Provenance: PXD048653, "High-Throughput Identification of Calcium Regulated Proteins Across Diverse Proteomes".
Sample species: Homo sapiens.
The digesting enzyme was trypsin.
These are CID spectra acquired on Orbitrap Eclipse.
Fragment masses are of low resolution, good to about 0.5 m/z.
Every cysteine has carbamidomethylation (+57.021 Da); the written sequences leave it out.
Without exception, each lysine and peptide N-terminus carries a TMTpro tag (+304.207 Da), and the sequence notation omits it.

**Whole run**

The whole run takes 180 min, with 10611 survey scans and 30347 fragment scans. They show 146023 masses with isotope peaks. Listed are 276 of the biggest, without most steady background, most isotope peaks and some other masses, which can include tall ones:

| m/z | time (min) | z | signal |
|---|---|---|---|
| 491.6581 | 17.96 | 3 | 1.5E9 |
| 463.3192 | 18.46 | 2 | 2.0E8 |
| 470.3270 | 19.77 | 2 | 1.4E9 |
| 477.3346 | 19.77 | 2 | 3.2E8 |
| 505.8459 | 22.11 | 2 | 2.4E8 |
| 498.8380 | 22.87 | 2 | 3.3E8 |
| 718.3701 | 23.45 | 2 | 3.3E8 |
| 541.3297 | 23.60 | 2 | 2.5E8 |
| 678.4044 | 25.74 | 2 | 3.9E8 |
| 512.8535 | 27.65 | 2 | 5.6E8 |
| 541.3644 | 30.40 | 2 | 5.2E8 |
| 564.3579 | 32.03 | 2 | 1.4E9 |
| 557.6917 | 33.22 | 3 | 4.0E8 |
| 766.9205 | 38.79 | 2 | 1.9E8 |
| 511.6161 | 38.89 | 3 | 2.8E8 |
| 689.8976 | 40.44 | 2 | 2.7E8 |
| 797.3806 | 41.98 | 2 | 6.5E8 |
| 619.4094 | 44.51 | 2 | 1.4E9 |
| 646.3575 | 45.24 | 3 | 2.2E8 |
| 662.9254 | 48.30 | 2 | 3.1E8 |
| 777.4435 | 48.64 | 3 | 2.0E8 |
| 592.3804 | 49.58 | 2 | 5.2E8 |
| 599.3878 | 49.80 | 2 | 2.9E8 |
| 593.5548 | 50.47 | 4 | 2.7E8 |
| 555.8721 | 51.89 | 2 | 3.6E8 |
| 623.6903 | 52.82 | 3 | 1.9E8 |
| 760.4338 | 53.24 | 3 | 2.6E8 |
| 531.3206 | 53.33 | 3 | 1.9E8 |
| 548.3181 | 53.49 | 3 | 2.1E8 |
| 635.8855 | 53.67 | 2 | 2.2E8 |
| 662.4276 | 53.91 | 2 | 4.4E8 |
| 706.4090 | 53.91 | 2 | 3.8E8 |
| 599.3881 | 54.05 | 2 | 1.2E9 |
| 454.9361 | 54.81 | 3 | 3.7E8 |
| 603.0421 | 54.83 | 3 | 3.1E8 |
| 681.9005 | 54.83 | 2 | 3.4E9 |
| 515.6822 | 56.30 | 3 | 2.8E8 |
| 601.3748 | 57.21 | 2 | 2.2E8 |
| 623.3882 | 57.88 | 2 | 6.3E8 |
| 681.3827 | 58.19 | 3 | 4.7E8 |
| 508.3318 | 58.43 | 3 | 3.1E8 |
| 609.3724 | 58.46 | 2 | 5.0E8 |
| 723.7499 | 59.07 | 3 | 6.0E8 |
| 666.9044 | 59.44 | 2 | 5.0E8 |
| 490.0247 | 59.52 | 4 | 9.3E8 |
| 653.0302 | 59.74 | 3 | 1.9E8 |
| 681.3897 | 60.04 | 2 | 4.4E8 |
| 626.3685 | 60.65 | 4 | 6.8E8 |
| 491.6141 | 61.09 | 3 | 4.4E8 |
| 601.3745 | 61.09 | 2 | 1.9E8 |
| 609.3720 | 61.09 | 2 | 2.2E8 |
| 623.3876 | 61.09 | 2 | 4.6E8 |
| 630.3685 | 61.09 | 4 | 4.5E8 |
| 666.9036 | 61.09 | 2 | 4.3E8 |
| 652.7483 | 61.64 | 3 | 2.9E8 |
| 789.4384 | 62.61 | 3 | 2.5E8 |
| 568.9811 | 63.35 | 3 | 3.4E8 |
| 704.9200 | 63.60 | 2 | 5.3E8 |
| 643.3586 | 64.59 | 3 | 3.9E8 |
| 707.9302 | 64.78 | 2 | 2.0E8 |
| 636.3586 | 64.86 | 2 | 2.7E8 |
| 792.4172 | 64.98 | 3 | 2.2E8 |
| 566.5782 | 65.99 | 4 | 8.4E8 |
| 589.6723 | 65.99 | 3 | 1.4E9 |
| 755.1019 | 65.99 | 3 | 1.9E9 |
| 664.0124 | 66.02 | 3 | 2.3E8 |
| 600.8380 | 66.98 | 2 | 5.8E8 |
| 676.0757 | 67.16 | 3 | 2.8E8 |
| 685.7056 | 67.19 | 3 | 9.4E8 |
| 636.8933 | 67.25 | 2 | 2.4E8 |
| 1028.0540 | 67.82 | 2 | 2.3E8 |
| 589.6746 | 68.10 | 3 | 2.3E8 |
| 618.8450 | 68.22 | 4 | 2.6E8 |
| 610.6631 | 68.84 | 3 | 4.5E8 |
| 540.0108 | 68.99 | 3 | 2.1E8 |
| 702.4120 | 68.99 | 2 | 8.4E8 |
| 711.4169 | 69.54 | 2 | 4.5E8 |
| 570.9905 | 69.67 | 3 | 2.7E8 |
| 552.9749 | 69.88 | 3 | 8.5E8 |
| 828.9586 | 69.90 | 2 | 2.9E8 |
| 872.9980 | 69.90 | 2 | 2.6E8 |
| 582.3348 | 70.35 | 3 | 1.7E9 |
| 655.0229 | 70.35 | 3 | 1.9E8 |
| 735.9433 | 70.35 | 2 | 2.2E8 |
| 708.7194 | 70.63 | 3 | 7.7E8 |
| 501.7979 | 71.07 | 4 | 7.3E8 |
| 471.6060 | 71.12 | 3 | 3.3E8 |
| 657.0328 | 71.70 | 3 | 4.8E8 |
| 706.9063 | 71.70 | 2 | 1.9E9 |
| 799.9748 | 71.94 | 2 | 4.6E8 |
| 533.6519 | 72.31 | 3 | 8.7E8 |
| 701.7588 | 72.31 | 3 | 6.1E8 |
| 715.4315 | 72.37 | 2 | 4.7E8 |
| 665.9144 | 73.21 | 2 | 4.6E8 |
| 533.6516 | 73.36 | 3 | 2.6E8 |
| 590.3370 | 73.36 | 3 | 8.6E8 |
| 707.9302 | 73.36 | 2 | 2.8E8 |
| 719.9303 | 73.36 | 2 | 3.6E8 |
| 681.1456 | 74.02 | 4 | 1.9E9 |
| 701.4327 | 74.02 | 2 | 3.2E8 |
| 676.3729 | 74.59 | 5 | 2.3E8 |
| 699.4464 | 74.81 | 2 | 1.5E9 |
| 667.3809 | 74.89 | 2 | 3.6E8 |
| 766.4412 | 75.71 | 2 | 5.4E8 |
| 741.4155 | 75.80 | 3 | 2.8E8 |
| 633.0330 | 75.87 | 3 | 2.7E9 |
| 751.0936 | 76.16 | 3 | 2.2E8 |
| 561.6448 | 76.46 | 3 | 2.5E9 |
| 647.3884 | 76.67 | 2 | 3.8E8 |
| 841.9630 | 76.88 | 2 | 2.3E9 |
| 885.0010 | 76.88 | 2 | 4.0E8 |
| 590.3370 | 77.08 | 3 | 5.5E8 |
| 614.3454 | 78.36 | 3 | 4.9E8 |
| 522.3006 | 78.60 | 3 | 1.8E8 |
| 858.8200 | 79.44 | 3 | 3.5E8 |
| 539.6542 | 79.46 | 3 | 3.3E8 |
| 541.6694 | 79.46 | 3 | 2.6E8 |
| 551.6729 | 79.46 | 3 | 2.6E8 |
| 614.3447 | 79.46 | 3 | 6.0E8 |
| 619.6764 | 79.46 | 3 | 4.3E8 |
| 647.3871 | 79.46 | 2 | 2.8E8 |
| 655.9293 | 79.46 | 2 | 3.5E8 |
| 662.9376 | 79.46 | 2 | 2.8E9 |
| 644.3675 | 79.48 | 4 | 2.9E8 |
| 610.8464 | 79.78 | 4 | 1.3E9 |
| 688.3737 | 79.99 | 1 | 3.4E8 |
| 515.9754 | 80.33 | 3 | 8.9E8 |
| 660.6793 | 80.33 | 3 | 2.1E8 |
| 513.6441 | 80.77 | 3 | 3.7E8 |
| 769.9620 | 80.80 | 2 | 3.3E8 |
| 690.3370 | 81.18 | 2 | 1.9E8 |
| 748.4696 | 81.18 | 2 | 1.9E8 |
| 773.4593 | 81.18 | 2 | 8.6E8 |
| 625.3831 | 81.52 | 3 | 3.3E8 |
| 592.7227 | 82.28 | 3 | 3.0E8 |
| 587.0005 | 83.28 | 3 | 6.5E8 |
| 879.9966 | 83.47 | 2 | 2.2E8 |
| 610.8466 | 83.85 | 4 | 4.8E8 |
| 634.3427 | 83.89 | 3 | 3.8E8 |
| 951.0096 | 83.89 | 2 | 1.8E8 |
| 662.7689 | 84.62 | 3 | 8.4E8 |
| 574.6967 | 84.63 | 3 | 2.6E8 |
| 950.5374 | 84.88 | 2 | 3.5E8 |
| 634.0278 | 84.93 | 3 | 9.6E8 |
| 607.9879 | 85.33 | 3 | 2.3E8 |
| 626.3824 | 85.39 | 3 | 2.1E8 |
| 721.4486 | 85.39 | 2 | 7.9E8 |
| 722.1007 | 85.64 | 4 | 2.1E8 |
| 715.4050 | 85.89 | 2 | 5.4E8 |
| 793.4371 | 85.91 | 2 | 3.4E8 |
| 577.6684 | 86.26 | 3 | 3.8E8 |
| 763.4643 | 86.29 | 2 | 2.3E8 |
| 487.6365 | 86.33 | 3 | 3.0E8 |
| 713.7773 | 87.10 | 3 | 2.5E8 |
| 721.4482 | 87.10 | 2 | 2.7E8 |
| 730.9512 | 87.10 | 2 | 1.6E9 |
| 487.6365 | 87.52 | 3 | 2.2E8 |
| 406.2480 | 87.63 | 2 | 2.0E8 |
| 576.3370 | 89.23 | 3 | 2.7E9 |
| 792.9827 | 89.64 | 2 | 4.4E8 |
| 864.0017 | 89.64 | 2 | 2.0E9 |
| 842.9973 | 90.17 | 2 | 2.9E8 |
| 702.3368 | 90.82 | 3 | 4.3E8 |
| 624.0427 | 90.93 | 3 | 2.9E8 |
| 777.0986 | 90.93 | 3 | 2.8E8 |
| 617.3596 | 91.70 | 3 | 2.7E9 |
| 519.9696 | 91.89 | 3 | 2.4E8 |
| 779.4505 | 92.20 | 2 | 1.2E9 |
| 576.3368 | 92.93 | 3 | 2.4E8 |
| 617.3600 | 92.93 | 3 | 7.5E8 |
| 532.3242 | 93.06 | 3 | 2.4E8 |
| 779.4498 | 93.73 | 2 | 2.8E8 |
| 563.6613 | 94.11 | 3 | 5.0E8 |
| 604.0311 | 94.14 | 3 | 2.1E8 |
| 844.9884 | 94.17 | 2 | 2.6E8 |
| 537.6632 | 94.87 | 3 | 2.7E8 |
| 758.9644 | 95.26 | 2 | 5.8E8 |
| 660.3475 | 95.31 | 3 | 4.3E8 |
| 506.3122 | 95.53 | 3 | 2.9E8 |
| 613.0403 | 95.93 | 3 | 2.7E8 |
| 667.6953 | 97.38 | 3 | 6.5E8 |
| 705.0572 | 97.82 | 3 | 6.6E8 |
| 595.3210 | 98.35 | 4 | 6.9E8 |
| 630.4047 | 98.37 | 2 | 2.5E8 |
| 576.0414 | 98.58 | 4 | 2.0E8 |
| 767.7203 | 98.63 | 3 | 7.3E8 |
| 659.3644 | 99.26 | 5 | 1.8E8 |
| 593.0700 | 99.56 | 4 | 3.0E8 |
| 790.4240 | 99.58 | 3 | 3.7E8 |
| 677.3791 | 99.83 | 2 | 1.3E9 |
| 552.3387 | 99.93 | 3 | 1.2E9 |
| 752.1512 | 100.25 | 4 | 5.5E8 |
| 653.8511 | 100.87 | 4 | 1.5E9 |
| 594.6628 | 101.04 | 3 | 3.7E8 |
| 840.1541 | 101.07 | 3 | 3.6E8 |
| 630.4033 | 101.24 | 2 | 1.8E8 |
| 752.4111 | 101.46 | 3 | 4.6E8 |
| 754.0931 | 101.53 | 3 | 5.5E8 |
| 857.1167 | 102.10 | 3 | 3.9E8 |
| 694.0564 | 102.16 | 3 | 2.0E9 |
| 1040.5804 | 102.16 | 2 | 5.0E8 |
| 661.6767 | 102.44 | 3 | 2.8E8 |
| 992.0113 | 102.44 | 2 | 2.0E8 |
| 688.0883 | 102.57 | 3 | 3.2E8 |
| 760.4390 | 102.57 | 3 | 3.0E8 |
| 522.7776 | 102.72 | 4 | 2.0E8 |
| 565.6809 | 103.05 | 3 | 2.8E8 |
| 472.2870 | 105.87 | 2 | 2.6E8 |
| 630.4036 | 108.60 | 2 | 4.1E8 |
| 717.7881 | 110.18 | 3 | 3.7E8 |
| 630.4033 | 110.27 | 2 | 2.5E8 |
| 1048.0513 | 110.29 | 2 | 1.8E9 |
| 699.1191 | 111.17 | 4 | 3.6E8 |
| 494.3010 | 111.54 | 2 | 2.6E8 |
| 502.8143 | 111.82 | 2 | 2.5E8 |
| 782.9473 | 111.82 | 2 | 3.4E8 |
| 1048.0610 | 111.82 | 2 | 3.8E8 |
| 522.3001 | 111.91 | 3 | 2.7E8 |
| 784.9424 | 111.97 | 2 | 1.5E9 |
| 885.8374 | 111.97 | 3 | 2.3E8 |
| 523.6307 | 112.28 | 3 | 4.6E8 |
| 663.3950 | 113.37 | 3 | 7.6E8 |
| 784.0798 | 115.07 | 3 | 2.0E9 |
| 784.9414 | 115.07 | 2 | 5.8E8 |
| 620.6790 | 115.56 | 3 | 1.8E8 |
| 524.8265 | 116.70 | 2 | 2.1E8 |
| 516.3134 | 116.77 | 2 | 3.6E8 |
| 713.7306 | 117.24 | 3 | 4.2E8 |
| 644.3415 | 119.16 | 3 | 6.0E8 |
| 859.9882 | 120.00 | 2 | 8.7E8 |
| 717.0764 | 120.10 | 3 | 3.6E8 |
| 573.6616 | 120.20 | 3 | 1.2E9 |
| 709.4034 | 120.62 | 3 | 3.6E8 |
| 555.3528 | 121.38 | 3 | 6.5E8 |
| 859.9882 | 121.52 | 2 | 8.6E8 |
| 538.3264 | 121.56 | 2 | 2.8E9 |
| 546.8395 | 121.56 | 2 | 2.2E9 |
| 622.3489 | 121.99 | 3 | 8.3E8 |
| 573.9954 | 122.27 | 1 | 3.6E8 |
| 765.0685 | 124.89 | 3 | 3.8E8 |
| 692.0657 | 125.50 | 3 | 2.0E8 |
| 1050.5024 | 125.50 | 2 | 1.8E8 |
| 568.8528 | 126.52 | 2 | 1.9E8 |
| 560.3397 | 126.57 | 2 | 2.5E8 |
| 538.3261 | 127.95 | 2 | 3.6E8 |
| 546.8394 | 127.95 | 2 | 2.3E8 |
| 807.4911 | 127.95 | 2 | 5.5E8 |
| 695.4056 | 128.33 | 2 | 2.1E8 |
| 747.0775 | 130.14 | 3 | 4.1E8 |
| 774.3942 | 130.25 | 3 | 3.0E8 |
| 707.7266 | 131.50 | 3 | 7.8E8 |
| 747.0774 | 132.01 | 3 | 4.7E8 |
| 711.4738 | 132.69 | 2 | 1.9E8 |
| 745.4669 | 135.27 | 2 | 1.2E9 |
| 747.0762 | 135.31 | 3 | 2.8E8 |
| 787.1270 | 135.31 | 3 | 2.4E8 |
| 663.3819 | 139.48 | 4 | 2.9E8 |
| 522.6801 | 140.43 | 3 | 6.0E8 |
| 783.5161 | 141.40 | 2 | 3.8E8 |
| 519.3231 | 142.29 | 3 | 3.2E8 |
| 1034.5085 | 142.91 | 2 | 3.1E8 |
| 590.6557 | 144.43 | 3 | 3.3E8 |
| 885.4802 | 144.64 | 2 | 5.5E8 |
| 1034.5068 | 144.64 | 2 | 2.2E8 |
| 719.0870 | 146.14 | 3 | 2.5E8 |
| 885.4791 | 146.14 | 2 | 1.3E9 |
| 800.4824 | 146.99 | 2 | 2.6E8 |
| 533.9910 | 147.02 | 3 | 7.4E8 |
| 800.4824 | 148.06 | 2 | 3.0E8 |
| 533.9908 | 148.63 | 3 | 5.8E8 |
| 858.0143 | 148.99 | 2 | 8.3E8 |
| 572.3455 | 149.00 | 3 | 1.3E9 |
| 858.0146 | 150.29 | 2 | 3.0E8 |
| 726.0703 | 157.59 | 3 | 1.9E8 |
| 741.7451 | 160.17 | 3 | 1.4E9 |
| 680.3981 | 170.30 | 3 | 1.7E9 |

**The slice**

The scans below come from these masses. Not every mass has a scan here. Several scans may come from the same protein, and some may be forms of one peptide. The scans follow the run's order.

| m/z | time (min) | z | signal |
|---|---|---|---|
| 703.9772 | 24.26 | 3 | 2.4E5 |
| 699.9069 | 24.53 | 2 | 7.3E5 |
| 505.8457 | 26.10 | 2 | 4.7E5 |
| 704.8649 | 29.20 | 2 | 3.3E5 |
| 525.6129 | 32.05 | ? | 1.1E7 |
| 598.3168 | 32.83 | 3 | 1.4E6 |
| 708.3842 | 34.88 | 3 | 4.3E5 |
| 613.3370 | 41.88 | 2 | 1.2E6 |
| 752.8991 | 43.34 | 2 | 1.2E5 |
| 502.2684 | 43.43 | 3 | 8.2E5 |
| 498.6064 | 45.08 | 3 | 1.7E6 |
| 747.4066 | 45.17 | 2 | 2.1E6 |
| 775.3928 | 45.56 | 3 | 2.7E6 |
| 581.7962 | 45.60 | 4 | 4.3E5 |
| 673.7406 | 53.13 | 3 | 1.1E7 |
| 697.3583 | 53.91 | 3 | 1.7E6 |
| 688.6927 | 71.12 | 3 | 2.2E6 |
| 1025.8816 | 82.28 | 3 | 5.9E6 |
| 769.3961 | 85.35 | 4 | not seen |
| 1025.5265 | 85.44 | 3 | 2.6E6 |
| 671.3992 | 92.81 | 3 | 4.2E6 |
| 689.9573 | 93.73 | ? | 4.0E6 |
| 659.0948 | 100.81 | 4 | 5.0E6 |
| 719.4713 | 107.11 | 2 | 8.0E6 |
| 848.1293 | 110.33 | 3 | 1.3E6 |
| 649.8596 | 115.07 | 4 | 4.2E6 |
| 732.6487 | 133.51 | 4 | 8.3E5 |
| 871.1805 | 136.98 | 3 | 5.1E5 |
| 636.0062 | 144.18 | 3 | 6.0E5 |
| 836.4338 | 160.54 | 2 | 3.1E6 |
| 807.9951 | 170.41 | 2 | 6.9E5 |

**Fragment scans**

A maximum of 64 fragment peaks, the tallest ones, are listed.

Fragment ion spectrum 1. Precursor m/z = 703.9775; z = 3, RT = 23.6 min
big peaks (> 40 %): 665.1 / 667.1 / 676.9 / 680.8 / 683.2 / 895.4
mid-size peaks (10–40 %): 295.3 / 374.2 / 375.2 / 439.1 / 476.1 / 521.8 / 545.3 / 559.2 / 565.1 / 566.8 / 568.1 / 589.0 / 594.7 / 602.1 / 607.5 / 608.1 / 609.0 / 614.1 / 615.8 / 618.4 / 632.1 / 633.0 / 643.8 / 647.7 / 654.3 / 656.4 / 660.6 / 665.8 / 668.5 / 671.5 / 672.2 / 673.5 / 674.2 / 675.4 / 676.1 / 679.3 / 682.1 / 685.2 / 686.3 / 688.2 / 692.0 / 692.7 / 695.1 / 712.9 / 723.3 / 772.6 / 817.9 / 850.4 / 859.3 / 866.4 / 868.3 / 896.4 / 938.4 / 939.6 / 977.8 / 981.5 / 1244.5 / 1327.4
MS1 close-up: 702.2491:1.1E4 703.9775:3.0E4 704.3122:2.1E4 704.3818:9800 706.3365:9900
Leading candidate: SSADTEFSDECTTAER (prob. 0.90)
Protein: 3'-5' RNA helicase YTHDC2 (YTHDC2, Q9H6S0)
Annotation: 476.1 y4, 521.8 b7²⁺, 559.2 y5-H2O, 565.1 b8²⁺, 608.1 y10²⁺, 665.1 b4, 723.3 y12²⁺, 817.9 b12²⁺, 866.4 y7, 868.3 b13²⁺, 895.4 b6, 896.4 b6 iso1, 1244.5 b9

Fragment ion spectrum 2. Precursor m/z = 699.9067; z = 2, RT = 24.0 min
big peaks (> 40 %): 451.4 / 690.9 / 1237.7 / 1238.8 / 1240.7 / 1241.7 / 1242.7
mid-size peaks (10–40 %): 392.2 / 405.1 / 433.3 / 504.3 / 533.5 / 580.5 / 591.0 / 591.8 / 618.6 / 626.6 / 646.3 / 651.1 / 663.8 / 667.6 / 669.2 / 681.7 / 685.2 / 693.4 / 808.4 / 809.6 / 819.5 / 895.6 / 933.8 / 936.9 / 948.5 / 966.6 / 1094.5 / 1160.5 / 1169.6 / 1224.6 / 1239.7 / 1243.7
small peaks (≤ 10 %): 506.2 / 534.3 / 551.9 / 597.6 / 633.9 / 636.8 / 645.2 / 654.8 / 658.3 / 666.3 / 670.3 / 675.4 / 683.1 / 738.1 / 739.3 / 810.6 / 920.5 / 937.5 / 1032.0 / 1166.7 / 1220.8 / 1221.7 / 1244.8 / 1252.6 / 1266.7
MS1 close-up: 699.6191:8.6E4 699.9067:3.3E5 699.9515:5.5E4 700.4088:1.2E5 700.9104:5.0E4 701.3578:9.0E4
Leading candidate: QASLDEK (prob. 0.85); else something else (prob. 0.15)
Protein: SH3 and multiple ankyrin repeat domains protein 2 (SHANK2, Q9UPX8)
Annotation: 433.3 b1, 451.4 y1, 504.3 b2, 580.5 y2, 690.9 precursor-H2O²⁺, 808.4 y4, 819.5 b5, 895.6 y5, 920.5 a6, 948.5 b6, 966.6 y6

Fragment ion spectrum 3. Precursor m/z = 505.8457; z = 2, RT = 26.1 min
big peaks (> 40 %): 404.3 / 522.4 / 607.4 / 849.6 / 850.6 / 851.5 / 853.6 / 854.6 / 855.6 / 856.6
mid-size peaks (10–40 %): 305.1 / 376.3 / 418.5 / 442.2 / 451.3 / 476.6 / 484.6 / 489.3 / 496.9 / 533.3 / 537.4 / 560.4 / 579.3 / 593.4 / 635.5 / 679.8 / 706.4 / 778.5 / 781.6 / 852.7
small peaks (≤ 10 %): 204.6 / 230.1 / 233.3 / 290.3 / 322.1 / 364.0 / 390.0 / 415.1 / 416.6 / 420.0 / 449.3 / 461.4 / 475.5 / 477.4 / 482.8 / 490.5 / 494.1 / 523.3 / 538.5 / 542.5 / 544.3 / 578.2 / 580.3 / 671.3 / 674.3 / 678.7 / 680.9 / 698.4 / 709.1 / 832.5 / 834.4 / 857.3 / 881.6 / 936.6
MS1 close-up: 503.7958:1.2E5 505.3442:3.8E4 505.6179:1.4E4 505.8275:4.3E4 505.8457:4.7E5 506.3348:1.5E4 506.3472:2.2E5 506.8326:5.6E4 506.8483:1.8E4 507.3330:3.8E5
Leading candidate: no confident match

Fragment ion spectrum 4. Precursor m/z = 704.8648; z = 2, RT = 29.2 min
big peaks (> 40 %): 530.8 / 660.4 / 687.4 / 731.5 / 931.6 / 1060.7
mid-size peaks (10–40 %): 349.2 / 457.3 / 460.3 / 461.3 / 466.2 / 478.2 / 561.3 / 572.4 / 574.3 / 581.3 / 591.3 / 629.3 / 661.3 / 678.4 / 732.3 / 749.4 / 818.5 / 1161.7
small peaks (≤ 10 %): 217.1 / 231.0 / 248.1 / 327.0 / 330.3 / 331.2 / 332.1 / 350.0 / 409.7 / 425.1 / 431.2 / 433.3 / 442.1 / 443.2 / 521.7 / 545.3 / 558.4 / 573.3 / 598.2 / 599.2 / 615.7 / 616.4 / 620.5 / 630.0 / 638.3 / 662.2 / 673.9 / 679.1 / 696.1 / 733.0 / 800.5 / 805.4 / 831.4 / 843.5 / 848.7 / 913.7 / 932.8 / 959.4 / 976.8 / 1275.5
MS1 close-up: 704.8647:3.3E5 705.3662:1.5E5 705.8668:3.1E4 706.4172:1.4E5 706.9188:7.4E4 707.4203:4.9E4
Leading candidate: QQVASLETND (prob. 0.99)
Protein: NudC domain-containing protein 1 (NUDCD1, Q96RS6)
Annotation: 248.1 y2, 332.1 y3-NH3, 349.2 y3, 433.3 b1, 461.3 y4-NH3, 478.2 y4, 561.3 b2, 574.3 y5-NH3, 591.3 y5, 660.4 b3, 678.4 y6, 696.1 precursor-H2O²⁺, 731.5 b4, 749.4 y7, 800.5 b5-H2O, 818.5 b5, 831.4 y8-NH3, 913.7 b6-H2O, 931.6 b6, 932.8 b6 iso1, 959.4 y9-NH3, 1060.7 b7, 1161.7 b8

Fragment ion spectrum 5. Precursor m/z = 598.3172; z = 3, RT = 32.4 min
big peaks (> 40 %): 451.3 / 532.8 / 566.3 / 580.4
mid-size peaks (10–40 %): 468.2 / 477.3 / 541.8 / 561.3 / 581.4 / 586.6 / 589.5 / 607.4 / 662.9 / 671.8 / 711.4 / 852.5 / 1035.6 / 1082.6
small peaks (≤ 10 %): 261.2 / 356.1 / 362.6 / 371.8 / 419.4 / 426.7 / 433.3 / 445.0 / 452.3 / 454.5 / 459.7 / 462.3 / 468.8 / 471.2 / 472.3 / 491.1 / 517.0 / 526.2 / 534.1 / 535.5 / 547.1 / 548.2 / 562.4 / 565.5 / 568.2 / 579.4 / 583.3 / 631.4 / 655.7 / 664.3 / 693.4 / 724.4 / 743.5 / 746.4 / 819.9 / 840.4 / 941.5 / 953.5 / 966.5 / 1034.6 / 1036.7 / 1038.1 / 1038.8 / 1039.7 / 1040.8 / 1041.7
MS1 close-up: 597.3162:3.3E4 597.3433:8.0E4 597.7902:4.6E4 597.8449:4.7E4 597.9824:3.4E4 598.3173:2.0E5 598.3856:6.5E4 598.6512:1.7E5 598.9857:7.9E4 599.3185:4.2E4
Leading candidate: QQYQTEMEK (prob. 0.99)
Protein: Golgin subfamily A member 4 (GOLGA4, Q13439)
Annotation: 451.3 y1, 452.3 y1 iso1, 468.2 b5-H2O²⁺, 471.2 y5²⁺, 477.3 b5²⁺, 532.8 b6-H2O²⁺, 535.5 y6²⁺, 541.8 b6²⁺, 561.3 b2, 580.4 y2, 581.4 y2 iso1, 607.4 b7²⁺, 662.9 b8-H2O²⁺, 671.8 b8²⁺ or y8-H2O²⁺, 693.4 y3-H2O, 711.4 y3, 724.4 b3, 840.4 y4, 852.5 b4, 941.5 y5, 953.5 b5, 1082.6 b6

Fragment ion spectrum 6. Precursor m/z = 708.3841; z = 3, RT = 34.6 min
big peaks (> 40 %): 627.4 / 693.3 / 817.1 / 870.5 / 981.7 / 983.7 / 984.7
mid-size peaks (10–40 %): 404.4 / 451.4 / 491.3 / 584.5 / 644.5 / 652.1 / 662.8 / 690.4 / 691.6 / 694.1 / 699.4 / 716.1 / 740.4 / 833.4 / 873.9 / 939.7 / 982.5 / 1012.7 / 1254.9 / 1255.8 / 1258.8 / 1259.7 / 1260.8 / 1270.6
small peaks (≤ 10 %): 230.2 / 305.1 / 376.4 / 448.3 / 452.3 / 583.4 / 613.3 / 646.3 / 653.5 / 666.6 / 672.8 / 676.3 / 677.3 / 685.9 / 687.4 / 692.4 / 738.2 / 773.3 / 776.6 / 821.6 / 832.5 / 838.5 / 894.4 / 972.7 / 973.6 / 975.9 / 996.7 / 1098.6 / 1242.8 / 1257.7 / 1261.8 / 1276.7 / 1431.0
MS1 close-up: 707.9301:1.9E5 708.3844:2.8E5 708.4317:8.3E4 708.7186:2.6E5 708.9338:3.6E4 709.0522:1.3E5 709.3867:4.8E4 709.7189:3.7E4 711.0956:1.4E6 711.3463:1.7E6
Leading candidate: ADSDGAKPEPVAMAR (prob. 0.99)
Protein: Hepatoma-derived growth factor-related protein 2 (HDGFL2, Q7Z4V5)
Annotation: 376.4 b1, 448.3 y4, 491.3 b2, 627.4 b7²⁺, 644.5 y6, 652.1 y9²⁺, 676.3 b8²⁺ or b4-NH3, 687.4 y10²⁺, 693.3 b4, 716.1 y11²⁺, 740.4 b9²⁺, 817.1 y13²⁺, 821.6 b6, 838.5 b11²⁺, 870.5 y8, 873.9 b12²⁺, 939.7 b13²⁺, 1431.0 y11

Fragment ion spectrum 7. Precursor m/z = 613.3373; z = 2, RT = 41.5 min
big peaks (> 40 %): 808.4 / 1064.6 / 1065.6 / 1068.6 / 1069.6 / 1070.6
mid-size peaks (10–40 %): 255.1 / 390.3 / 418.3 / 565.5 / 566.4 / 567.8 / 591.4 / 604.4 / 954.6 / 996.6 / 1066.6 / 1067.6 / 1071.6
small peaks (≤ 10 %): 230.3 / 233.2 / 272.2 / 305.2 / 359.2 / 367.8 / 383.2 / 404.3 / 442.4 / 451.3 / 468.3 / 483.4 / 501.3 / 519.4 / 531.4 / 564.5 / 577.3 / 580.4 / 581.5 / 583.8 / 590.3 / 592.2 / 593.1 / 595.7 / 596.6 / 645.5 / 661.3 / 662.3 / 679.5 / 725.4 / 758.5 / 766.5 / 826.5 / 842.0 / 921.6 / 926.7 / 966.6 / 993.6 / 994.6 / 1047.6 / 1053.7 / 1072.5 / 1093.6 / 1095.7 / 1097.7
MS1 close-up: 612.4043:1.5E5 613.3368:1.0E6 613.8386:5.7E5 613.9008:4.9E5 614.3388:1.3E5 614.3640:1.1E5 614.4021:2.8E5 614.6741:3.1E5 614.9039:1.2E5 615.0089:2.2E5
Leading candidate: IFCTQPR (prob. 0.90)
Protein: 3'-5' RNA helicase YTHDC2 (YTHDC2, Q9H6S0)
Annotation: 255.1 y2-NH3, 272.2 y2, 383.2 y3-NH3, 390.3 a1, 418.3 b1, 483.4 y4-H2O, 501.3 y4, 565.5 b2, 604.4 precursor-H2O²⁺, 661.3 y5, 662.3 y5 iso1, 725.4 b3, 808.4 y6, 826.5 b4, 954.6 b5

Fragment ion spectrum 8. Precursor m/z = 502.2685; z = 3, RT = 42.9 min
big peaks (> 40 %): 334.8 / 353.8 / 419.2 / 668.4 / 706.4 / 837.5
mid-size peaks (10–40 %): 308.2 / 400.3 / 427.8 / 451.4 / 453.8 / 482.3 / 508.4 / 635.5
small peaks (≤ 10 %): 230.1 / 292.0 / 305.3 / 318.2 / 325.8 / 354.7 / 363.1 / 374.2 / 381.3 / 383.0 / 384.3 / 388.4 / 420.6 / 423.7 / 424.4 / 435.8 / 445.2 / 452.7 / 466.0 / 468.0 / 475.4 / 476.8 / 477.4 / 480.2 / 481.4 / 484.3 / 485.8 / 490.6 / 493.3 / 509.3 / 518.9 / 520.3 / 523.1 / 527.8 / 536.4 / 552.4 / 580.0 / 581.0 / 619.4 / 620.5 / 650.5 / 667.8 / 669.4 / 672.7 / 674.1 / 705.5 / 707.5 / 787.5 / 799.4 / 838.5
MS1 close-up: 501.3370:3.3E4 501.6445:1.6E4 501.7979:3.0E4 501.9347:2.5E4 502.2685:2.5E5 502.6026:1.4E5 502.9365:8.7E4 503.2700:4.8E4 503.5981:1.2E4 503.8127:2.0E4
Leading candidate: GICAMCGK (prob. 0.99)
Protein: Cysteine-rich PDZ-binding protein (CRIPT, Q9P021)
Annotation: 334.8 y3²⁺, 353.8 b4²⁺, 400.3 y4²⁺, 419.2 b5²⁺, 435.8 y5²⁺, 451.4 y1, 475.4 b2, 508.4 y2, 509.3 y2 iso1, 527.8 b7²⁺, 635.5 b3, 668.4 y3, 669.4 y3 iso1, 706.4 b4, 707.5 b4 iso1, 799.4 y4, 837.5 b5, 838.5 b5 iso1

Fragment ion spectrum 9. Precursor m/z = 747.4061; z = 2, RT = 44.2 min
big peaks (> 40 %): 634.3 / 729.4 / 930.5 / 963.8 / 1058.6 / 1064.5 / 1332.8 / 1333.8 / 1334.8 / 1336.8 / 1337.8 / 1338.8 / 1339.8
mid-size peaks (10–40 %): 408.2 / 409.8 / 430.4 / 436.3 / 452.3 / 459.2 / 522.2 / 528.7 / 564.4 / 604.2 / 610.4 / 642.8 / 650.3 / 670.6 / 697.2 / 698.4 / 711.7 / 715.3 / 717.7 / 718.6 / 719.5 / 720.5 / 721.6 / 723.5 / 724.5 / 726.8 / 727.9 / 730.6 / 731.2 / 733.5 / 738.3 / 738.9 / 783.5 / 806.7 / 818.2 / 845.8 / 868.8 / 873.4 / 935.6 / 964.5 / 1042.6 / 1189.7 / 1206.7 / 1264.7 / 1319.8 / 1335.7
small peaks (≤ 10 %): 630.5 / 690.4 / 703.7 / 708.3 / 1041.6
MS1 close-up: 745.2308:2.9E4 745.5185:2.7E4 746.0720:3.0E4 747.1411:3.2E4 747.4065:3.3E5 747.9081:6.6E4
Leading candidate: MQGQSVEAALR (prob. 0.98)
Protein: NF-kappa-B essential modulator (IKBKG, Q9Y6K9)
Annotation: 408.2 a1, 430.4 y4, 436.3 b1, 564.4 b2, 738.9 precursor-H2O²⁺, 873.4 y8, 930.5 y9, 935.6 b6, 1041.6 y10-NH3, 1058.6 y10, 1064.5 b7, 1206.7 b9, 1319.8 b10

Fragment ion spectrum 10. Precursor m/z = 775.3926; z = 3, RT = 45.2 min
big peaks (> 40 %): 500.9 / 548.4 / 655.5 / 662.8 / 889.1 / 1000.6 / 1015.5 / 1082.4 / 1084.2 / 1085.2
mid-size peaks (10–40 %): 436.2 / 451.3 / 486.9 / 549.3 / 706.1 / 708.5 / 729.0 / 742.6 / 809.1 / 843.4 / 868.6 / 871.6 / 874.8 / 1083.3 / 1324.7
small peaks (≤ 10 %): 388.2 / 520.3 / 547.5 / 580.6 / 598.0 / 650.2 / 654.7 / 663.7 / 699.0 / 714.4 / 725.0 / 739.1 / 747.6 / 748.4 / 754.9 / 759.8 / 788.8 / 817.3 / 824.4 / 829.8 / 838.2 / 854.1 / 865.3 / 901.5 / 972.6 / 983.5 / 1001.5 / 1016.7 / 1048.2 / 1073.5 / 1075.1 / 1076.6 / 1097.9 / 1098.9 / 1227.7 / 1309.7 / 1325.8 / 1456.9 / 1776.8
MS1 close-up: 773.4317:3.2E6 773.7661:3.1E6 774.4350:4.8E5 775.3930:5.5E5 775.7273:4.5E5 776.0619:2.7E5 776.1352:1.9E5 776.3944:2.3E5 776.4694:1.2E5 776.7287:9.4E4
Leading candidate: RSPPEEPPDFCCPK (prob. 0.99)
Protein: NF-kappa-B essential modulator (IKBKG, Q9Y6K9)
Annotation: 436.2 b5²⁺, 451.3 y1, 500.9 b6²⁺, 548.4 b2 or y2, 598.0 b8²⁺, 655.5 b9²⁺, 662.8 y8²⁺, 708.5 y3, 729.0 b10²⁺, 742.6 b4, 809.1 b11²⁺, 868.6 y4, 871.6 b5, 889.1 y12²⁺ or b12²⁺, 972.6 a6, 983.5 b6-NH3, 1000.6 b6, 1001.5 b6 iso1, 1015.5 y5, 1016.7 y5 iso1, 1227.7 y7, 1309.7 b9, 1324.7 y8, 1325.8 y8 iso1, 1456.9 b10

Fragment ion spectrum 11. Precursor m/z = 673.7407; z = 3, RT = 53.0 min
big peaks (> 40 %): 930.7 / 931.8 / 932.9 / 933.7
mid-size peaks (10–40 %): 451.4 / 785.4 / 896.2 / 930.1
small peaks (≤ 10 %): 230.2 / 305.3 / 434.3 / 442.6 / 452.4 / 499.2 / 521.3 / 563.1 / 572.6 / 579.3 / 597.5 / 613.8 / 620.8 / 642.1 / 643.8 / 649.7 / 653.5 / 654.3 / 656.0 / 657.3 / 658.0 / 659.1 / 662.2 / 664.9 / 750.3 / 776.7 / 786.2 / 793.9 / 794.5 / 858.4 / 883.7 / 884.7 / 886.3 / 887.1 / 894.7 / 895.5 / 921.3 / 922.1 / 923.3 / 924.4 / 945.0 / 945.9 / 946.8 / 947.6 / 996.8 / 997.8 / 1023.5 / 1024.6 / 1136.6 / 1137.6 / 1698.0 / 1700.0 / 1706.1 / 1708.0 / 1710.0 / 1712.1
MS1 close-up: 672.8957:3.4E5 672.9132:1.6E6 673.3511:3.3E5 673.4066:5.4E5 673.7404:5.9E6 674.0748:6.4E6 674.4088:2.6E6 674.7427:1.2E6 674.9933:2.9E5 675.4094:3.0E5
Leading candidate: ESCITQLKK (prob. 0.90)
Protein: Golgin subfamily A member 4 (GOLGA4, Q13439)
Annotation: 442.6 y2²⁺, 451.4 y1, 452.4 y1 iso1, 499.2 y3²⁺, 521.3 b2, 563.1 y4²⁺, 613.8 y5²⁺, 653.5 a3, 750.3 y7²⁺, 785.4 b8²⁺, 793.9 y8²⁺, 794.5 b4, 883.7 y2, 884.7 y2 iso1, 996.8 y3, 1023.5 b6, 1136.6 b7

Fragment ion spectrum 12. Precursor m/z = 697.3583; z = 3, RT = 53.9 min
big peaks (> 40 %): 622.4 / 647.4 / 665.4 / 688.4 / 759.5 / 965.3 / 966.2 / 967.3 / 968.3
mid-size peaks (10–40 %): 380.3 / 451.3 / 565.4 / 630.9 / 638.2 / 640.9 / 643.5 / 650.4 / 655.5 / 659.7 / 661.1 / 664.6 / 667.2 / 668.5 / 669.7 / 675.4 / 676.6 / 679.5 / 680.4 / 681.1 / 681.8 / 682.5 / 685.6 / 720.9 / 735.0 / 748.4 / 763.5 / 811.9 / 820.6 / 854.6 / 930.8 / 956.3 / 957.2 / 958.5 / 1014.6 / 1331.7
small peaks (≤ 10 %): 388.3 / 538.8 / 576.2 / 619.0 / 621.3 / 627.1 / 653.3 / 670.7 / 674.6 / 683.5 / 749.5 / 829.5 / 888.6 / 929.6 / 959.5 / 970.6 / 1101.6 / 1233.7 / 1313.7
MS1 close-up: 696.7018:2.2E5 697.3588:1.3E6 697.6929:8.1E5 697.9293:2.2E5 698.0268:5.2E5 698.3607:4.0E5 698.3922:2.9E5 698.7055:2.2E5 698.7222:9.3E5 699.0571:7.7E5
Leading candidate: YSIWCSTEHGNK (prob. 0.99)
Protein: YTH domain-containing family protein 1 (YTHDF1, Q9BYJ9) (or a close relative)
Annotation: 380.3 y4²⁺, 451.3 y1, 538.8 y7²⁺, 565.4 y2, 619.0 y8²⁺, 622.4 y3, 650.4 b3-H2O, 668.5 b3, 669.7 b3 iso1, 735.0 b9²⁺, 759.5 y4, 763.5 b10²⁺, 820.6 b11²⁺, 854.6 b4, 888.6 y5, 1014.6 b5, 1101.6 b6, 1313.7 b8-H2O, 1331.7 b8

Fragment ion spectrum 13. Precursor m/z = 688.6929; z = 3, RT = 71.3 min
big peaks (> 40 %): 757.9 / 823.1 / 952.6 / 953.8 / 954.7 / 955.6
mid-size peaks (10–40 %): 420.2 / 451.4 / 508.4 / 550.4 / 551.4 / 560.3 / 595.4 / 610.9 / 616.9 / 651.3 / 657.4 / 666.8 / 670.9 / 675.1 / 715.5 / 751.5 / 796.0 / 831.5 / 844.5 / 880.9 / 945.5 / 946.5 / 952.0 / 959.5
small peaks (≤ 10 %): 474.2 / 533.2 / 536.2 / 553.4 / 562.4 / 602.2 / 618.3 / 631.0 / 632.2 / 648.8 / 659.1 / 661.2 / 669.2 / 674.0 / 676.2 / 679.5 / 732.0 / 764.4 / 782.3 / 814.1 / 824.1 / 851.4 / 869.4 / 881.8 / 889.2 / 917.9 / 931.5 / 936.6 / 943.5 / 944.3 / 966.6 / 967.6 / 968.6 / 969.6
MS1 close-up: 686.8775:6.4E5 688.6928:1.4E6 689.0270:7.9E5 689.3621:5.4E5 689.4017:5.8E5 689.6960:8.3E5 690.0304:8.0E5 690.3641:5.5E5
Leading candidate: DIW(diox)PTRDEIQAVER (prob. 0.90)
Protein: Cytoplasmic aconitate hydratase (ACO1, P21399)
Annotation: 420.2 b1, 474.2 y4, 610.9 b7²⁺, 657.4 y11²⁺, 715.5 y6, 732.0 b9²⁺, 751.5 b3, 796.0 b10²⁺, 823.1 y13²⁺, 831.5 b11²⁺, 844.5 y7, 880.9 b12²⁺, 931.5 b5-H2O, 945.5 b13²⁺, 959.5 y8

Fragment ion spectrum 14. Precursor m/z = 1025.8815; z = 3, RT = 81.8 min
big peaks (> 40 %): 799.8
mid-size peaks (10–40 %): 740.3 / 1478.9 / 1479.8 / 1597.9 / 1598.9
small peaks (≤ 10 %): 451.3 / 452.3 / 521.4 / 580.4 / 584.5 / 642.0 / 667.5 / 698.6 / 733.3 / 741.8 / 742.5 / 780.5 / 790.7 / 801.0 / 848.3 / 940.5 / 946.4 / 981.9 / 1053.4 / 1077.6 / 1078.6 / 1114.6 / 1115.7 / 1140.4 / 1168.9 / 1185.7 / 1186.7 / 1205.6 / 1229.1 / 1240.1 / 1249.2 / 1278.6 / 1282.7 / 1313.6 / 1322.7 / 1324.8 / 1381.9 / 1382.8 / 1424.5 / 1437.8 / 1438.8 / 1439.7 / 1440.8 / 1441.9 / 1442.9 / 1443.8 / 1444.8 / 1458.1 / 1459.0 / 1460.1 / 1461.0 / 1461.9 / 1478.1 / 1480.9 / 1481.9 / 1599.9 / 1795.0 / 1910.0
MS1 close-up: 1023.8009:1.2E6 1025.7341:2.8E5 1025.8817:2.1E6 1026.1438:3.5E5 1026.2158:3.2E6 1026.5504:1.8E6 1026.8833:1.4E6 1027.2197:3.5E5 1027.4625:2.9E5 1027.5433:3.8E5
Leading candidate: TDVKDDLSDPPVASSCISEK (prob. 0.99)
Protein: Spindle and kinetochore-associated protein 3 (SKA3, Q8IX90)
Annotation: 451.3 y1, 452.3 y1 iso1, 521.4 b2, 584.5 b5²⁺, 642.0 b6²⁺, 667.5 y3, 698.6 b7²⁺, 740.3 y11²⁺, 780.5 y4, 799.8 b9²⁺, 848.3 b10²⁺, 1114.6 y7, 1115.7 y7 iso1, 1185.7 y8, 1186.7 y8 iso1, 1381.9 y10, 1382.8 y10 iso1, 1478.9 y11, 1479.8 y11 iso1, 1597.9 b9, 1598.9 b9 iso1

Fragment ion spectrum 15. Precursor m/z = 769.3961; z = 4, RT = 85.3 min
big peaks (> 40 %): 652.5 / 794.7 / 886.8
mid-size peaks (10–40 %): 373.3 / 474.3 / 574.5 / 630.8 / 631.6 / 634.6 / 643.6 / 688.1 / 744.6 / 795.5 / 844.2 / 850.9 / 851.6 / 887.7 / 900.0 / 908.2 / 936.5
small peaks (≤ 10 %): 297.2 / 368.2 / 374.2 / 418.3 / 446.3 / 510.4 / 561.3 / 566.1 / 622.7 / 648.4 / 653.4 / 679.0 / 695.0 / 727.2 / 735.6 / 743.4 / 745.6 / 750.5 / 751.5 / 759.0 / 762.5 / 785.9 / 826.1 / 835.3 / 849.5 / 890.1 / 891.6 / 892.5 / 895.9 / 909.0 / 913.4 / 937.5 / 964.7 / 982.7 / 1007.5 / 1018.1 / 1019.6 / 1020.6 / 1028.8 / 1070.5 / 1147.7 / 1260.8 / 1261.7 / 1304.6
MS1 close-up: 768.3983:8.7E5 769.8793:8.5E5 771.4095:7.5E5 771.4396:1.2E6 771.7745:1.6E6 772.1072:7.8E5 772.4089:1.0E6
Leading candidate: ISEEQQQLQQALAPAQASSNSSTPTR (prob. 0.99)
Protein: Golgin subfamily A member 4 (GOLGA4, Q13439)
Annotation: 373.3 y3, 374.2 y3 iso1, 418.3 b1, 474.3 y4, 510.4 b6²⁺, 561.3 y5, 574.5 b7²⁺, 634.6 b3, 643.6 y13-H2O²⁺, 648.4 y6, 652.5 y13²⁺, 679.0 y14-H2O²⁺, 688.1 y14²⁺, 695.0 b9²⁺, 735.6 y15-H2O²⁺ or a4, 744.6 y15²⁺, 762.5 y7, 794.7 b11²⁺, 844.2 y17²⁺, 849.5 y8, 886.8 b13²⁺, 891.6 b5, 892.5 b5 iso1, 908.2 y18²⁺, 936.5 y9, 937.5 y9 iso1, 964.7 y19²⁺, 1007.5 y10, 1019.6 b6, 1020.6 b6 iso1, 1028.8 y20²⁺, 1147.7 b7, 1260.8 b8, 1261.7 b8 iso1

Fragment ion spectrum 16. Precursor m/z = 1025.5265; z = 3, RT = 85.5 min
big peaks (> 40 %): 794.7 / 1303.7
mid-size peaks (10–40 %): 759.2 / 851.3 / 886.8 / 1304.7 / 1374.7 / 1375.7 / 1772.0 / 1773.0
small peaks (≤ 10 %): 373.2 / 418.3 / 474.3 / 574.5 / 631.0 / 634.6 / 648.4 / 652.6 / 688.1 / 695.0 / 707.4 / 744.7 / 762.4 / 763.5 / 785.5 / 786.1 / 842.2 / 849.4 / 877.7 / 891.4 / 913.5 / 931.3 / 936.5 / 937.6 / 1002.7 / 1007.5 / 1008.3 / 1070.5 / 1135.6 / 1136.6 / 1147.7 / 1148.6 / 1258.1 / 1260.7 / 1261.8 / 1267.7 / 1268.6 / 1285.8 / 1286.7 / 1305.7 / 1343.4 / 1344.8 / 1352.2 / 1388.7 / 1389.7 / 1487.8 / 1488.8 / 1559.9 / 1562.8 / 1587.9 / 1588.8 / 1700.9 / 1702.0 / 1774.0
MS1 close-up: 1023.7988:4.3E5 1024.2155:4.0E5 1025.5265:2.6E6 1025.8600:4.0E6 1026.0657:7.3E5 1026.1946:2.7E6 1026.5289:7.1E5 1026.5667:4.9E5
The same neutral mass as scan 15, at another charge and at about the same time. Recurring here: that scan's y4, y6, y7, y8, y9, y10, y13²⁺ and y14²⁺.
Leading candidate: ISEEQQQLQQALAPAQASSNSSTPTR (prob. 0.99)
Protein: Golgin subfamily A member 4 (GOLGA4, Q13439)
Annotation: 373.2 y3, 418.3 b1, 474.3 y4, 631.0 b8²⁺, 648.4 y6, 652.6 y13²⁺, 688.1 y14²⁺, 759.2 b10²⁺, 762.4 y7, 794.7 b11²⁺, 849.4 y8, 851.3 b12²⁺, 886.8 b13²⁺, 936.5 y9, 937.6 y9 iso1, 1007.5 y10, 1008.3 y10 iso1, 1135.6 y11, 1136.6 y11 iso1, 1147.7 b7, 1148.6 b7 iso1, 1260.7 b8, 1261.8 b8 iso1, 1286.7 y13-NH3, 1303.7 y13, 1304.7 y13 iso1, 1374.7 y14, 1375.7 y14 iso1, 1388.7 b9, 1389.7 b9 iso1, 1487.8 y15, 1488.8 a10, 1587.9 b11, 1588.8 b11 iso1, 1700.9 b12, 1772.0 b13

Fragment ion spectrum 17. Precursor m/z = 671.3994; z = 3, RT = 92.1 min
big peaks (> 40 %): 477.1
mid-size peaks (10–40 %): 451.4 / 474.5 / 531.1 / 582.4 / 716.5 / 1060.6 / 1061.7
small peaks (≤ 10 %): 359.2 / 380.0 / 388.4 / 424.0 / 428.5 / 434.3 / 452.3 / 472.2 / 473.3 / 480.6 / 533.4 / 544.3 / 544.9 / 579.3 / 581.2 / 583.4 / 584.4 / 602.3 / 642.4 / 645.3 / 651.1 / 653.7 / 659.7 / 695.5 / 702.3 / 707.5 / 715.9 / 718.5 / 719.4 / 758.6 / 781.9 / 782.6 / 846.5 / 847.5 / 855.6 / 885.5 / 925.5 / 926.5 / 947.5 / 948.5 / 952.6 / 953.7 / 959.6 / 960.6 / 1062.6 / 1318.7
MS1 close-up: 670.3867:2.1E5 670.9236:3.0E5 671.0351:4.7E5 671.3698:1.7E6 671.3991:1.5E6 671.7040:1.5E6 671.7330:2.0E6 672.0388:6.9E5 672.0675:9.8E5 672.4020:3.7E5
Leading candidate: SGPVMGGGLPPPPIK (prob. 0.99)
Protein: YTH domain-containing family protein 1 (YTHDF1, Q9BYJ9)
Annotation: 380.0 y4²⁺, 428.5 y5²⁺, 434.3 y1-NH3, 451.4 y1, 452.3 y1 iso1, 474.5 b8²⁺, 477.1 y6²⁺, 531.1 b9²⁺, 533.4 y7²⁺, 715.9 b13-H2O²⁺, 781.9 b14²⁺, 947.5 b8, 952.6 y6, 1060.6 b9

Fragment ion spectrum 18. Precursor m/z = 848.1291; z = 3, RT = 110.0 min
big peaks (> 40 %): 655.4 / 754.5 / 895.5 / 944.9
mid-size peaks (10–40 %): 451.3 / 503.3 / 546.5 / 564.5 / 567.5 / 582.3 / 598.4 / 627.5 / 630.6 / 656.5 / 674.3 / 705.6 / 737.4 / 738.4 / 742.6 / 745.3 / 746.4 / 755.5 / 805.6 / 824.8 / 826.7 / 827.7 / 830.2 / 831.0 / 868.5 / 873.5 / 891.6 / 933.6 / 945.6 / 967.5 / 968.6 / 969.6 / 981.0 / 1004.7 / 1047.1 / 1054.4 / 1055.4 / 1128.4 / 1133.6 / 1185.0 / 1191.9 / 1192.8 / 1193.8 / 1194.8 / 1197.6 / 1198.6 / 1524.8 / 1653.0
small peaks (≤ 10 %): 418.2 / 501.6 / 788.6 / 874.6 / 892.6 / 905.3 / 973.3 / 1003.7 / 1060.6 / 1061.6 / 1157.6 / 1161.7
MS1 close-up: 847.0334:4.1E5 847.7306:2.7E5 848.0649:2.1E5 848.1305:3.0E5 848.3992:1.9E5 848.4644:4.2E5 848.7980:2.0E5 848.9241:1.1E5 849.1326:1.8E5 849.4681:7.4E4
Leading candidate: LQQMQAESGFVQHVGFK (prob. 0.99)
Protein: ZZ-type zinc finger-containing protein 3 (ZZZ3, Q8IYH5)
Annotation: 418.2 b1, 451.3 y1, 546.5 b2, 598.4 y2, 630.6 b9-H2O²⁺, 655.4 y3, 656.5 y3 iso1, 705.6 y10²⁺, 754.5 y4, 755.5 y4 iso1, 805.6 y12²⁺ or b4, 826.7 b12²⁺, 873.5 y5-H2O, 874.6 y5-H2O iso1, 891.6 y5, 892.6 y5 iso1, 933.6 b5, 944.9 b14²⁺, 973.3 b15²⁺, 1004.7 b6, 1133.6 b7

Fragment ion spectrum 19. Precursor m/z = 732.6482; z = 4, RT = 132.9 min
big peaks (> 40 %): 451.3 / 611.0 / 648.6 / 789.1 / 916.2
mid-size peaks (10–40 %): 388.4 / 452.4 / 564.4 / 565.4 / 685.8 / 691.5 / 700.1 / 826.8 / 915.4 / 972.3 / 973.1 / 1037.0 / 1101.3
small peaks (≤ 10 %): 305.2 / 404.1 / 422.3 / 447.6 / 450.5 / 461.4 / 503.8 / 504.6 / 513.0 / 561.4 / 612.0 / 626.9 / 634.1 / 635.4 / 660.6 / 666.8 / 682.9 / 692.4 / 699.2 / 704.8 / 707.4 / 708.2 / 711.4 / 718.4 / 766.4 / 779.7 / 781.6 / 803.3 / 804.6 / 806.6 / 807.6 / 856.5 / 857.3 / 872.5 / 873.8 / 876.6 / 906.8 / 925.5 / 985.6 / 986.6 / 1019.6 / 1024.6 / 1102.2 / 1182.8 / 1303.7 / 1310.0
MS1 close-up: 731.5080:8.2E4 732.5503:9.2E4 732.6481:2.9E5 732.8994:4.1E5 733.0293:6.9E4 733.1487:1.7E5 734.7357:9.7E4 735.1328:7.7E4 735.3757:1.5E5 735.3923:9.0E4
Leading candidate: SVTVDSMDEEKIEEYLK (prob. 0.99)
Protein: Transcription initiation factor IIE subunit beta (GTF2E2, P29084)
Annotation: 451.3 y1, 452.4 y1 iso1, 561.4 b8-H2O²⁺, 564.4 y2, 565.4 y2 iso1, 691.5 b4, 692.4 b4 iso1, 699.2 b10²⁺, 779.7 y14³⁺, 806.6 b5, 807.6 b5 iso1, 856.5 y4, 857.3 y4 iso1, 915.4 b11²⁺, 972.3 b12²⁺, 985.6 y5, 986.6 y5 iso1, 1024.6 b7, 1037.0 b13²⁺, 1101.3 b14²⁺, 1182.8 b15²⁺

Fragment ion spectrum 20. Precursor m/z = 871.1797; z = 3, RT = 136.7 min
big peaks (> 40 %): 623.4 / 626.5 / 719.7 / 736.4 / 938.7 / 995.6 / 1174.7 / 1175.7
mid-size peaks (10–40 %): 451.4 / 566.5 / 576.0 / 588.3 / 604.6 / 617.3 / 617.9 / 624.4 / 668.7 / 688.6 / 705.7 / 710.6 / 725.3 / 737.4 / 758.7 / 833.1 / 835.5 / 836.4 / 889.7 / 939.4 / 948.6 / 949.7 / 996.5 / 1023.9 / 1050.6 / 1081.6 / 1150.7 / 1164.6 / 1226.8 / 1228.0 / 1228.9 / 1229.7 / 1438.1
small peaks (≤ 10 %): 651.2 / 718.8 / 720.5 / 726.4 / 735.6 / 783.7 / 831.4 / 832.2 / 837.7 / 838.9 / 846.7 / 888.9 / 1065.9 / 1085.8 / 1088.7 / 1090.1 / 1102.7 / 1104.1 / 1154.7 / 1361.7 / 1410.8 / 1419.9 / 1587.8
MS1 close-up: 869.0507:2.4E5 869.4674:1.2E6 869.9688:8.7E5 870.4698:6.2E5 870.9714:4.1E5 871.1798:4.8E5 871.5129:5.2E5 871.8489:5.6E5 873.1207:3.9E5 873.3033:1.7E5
Leading candidate: KNEGLTWPELVIGDK (prob. 0.99)
Protein: NudC domain-containing protein 1 (NUDCD1, Q96RS6)
Annotation: 451.4 y1, 566.5 y2, 576.0 b5²⁺, 588.3 y8²⁺, 623.4 y3, 624.4 y3 iso1, 626.5 b6²⁺, 710.6 b7-H2O²⁺, 719.7 b7²⁺, 736.4 y4, 737.4 y4 iso1, 835.5 y5, 888.9 b10²⁺, 938.7 b11²⁺, 948.6 y6, 995.6 b12²⁺, 1023.9 b13²⁺, 1081.6 b14²⁺, 1150.7 b5, 1174.7 y8, 1175.7 y8 iso1, 1419.9 b7-H2O

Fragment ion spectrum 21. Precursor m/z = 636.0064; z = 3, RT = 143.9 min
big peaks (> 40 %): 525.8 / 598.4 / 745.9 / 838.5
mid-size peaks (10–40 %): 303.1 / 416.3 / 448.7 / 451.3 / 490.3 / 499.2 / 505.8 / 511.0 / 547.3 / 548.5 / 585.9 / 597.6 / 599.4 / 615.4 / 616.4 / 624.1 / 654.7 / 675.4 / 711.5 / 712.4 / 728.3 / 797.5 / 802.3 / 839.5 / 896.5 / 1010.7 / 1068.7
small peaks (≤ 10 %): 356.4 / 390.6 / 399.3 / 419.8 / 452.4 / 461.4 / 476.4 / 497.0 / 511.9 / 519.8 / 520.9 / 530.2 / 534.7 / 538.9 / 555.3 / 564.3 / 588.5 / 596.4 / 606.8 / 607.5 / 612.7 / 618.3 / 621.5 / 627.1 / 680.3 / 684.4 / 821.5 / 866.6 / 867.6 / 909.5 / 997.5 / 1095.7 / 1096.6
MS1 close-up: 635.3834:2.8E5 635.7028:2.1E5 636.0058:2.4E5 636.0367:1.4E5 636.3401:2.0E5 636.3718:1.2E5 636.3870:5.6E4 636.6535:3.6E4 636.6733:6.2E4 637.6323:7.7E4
Leading candidate: YSELVTAYQMLQR (prob. 0.99)
Protein: Golgin subfamily A member 4 (GOLGA4, Q13439)
Annotation: 303.1 y2, 416.3 y3, 419.8 y6²⁺, 490.3 b6-H2O²⁺, 499.2 b6²⁺, 505.8 y8²⁺, 525.8 b7-H2O²⁺, 547.3 y4, 607.5 b8-H2O²⁺, 616.4 b8²⁺, 675.4 y5, 680.3 b9²⁺, 684.4 b3, 745.9 b10²⁺, 797.5 b4, 802.3 b11²⁺, 821.5 y6-NH3, 838.5 y6, 839.5 y6 iso1, 866.6 b12²⁺, 896.5 b5, 909.5 y7, 997.5 b6, 1010.7 y8, 1068.7 b7

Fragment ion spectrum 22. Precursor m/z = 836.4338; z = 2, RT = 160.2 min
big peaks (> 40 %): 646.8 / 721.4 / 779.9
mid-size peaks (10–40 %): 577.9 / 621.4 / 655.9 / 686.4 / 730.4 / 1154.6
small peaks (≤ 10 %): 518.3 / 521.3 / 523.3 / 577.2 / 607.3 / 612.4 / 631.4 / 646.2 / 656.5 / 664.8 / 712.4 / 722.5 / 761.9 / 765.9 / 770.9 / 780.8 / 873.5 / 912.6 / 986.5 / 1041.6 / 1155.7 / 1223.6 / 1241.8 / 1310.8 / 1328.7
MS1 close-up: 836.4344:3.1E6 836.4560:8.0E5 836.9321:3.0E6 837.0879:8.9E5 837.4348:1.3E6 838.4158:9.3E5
Leading candidate: DEHLLEEAQQR (prob. 0.90)
Protein: Protein Shroom2 (SHROOM2, Q13796)
Annotation: 521.3 a2, 612.4 b8-H2O²⁺, 621.4 b8²⁺, 686.4 b3, 912.6 b5, 986.5 y8, 1041.6 b6, 1223.6 b8-H2O, 1241.8 b8

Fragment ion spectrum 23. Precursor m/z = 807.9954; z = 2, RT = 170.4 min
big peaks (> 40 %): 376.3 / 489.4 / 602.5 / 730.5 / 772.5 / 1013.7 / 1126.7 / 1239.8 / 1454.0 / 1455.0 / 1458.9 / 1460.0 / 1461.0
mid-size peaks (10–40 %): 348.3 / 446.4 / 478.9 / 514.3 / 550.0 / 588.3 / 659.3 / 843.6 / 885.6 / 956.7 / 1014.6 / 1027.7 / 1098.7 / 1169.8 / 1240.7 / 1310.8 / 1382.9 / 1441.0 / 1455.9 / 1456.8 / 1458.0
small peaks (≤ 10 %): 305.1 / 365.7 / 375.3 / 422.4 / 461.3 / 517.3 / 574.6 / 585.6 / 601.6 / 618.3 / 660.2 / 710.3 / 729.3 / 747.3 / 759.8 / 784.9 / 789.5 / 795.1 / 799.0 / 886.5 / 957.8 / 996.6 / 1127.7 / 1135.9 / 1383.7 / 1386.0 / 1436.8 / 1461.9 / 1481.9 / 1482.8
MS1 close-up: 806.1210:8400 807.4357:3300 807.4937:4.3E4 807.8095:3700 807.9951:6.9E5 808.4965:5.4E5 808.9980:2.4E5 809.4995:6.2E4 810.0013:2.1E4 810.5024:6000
Leading candidate: ALIQILAAAAAER (prob. 0.99)
Protein: Poly(ADP-ribose) glycohydrolase (PARG, Q86W56)
Annotation: 348.3 a1, 375.3 y3, 376.3 b1, 446.4 y4, 461.3 a2, 489.4 b2, 517.3 y5, 588.3 y6, 602.5 b3, 659.3 y7, 660.2 y7 iso1, 730.5 b4, 772.5 y8, 799.0 precursor-H2O²⁺, 843.6 b5, 885.6 y9, 886.5 y9 iso1, 956.7 b6, 957.8 b6 iso1, 996.6 y10-NH3, 1013.7 y10, 1014.6 y10 iso1, 1027.7 b7, 1098.7 b8, 1126.7 y11, 1127.7 y11 iso1, 1169.8 b9, 1239.8 y12, 1240.7 y12 iso1, 1441.0 b12

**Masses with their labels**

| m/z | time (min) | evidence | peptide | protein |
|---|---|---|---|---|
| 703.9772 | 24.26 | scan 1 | SSADTEFSDECTTAER | YTHDC2 |
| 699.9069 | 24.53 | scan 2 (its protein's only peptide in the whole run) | QASLDEK | SHANK2 (rests on one peptide) |
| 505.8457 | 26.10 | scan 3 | unlabelled | - |
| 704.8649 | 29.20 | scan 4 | QQVASLETND | NUDCD1 |
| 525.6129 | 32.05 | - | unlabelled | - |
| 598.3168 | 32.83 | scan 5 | QQYQTEMEK | GOLGA4 |
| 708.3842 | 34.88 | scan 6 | ADSDGAKPEPVAMAR | HDGFL2 |
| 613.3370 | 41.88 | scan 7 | IFCTQPR | YTHDC2 |
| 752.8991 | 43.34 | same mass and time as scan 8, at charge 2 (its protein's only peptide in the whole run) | GICAMCGK | CRIPT (rests on one peptide) |
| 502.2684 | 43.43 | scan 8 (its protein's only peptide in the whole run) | GICAMCGK | CRIPT (rests on one peptide) |
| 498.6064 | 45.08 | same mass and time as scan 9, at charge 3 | MQGQSVEAALR | IKBKG |
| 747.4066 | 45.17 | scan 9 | MQGQSVEAALR | IKBKG |
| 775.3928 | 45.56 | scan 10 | RSPPEEPPDFCCPK | IKBKG |
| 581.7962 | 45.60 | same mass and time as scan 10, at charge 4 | RSPPEEPPDFCCPK | IKBKG |
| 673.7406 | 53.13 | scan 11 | ESCITQLKK | GOLGA4 |
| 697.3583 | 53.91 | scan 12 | YSIWCSTEHGNK | YTHDF1 (or a close relative) |
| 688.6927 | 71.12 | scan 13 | DIW(diox)PTRDEIQAVER | ACO1 |
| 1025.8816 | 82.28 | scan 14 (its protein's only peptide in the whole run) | TDVKDDLSDPPVASSCISEK | SKA3 (rests on one peptide) |
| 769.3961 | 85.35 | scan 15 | ISEEQQQLQQALAPAQASSNSSTPTR | GOLGA4 |
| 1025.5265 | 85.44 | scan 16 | ISEEQQQLQQALAPAQASSNSSTPTR | GOLGA4 |
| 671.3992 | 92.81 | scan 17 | SGPVMGGGLPPPPIK | YTHDF1 |
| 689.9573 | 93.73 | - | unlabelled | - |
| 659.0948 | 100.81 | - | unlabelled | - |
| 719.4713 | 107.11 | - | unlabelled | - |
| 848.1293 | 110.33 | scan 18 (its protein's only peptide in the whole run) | LQQMQAESGFVQHVGFK | ZZZ3 (rests on one peptide) |
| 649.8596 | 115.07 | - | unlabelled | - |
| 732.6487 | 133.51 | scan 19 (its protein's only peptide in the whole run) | SVTVDSMDEEKIEEYLK | GTF2E2 (rests on one peptide) |
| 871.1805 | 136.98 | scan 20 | KNEGLTWPELVIGDK | NUDCD1 |
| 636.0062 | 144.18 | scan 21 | YSELVTAYQMLQR | GOLGA4 |
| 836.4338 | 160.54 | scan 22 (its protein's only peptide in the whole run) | DEHLLEEAQQR | SHROOM2 (rests on one peptide) |
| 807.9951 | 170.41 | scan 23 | ALIQILAAAAAER | PARG |

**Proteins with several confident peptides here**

- Scans 1 and 7: 2 peptides of 3'-5' RNA helicase YTHDC2 (YTHDC2, Q9H6S0). These scans cover residues 243-249 and 1201-1216 of its 1430 residues.
- Scans 4 and 20: 2 peptides of NudC domain-containing protein 1 (NUDCD1, Q96RS6). These scans cover residues 351-365 and 545-554 of its 583 residues.
- Scans 5, 11, 15, 16 and 21: 4 peptides of Golgin subfamily A member 4 (GOLGA4, Q13439). These scans cover residues 9-34, 157-169, 636-644 and 1338-1346 of its 2230 residues.
- Scans 9 and 10: 2 peptides of NF-kappa-B essential modulator (IKBKG, Q9Y6K9). These scans cover residues 204-214 and 386-399 of its 419 residues.
- Scans 12 and 17: 2 peptides of YTH domain-containing family protein 1 (YTHDF1, Q9BYJ9). These scans cover residues 252-266 and 408-419 of its 559 residues. 1 of the peptides could also come from a close relative.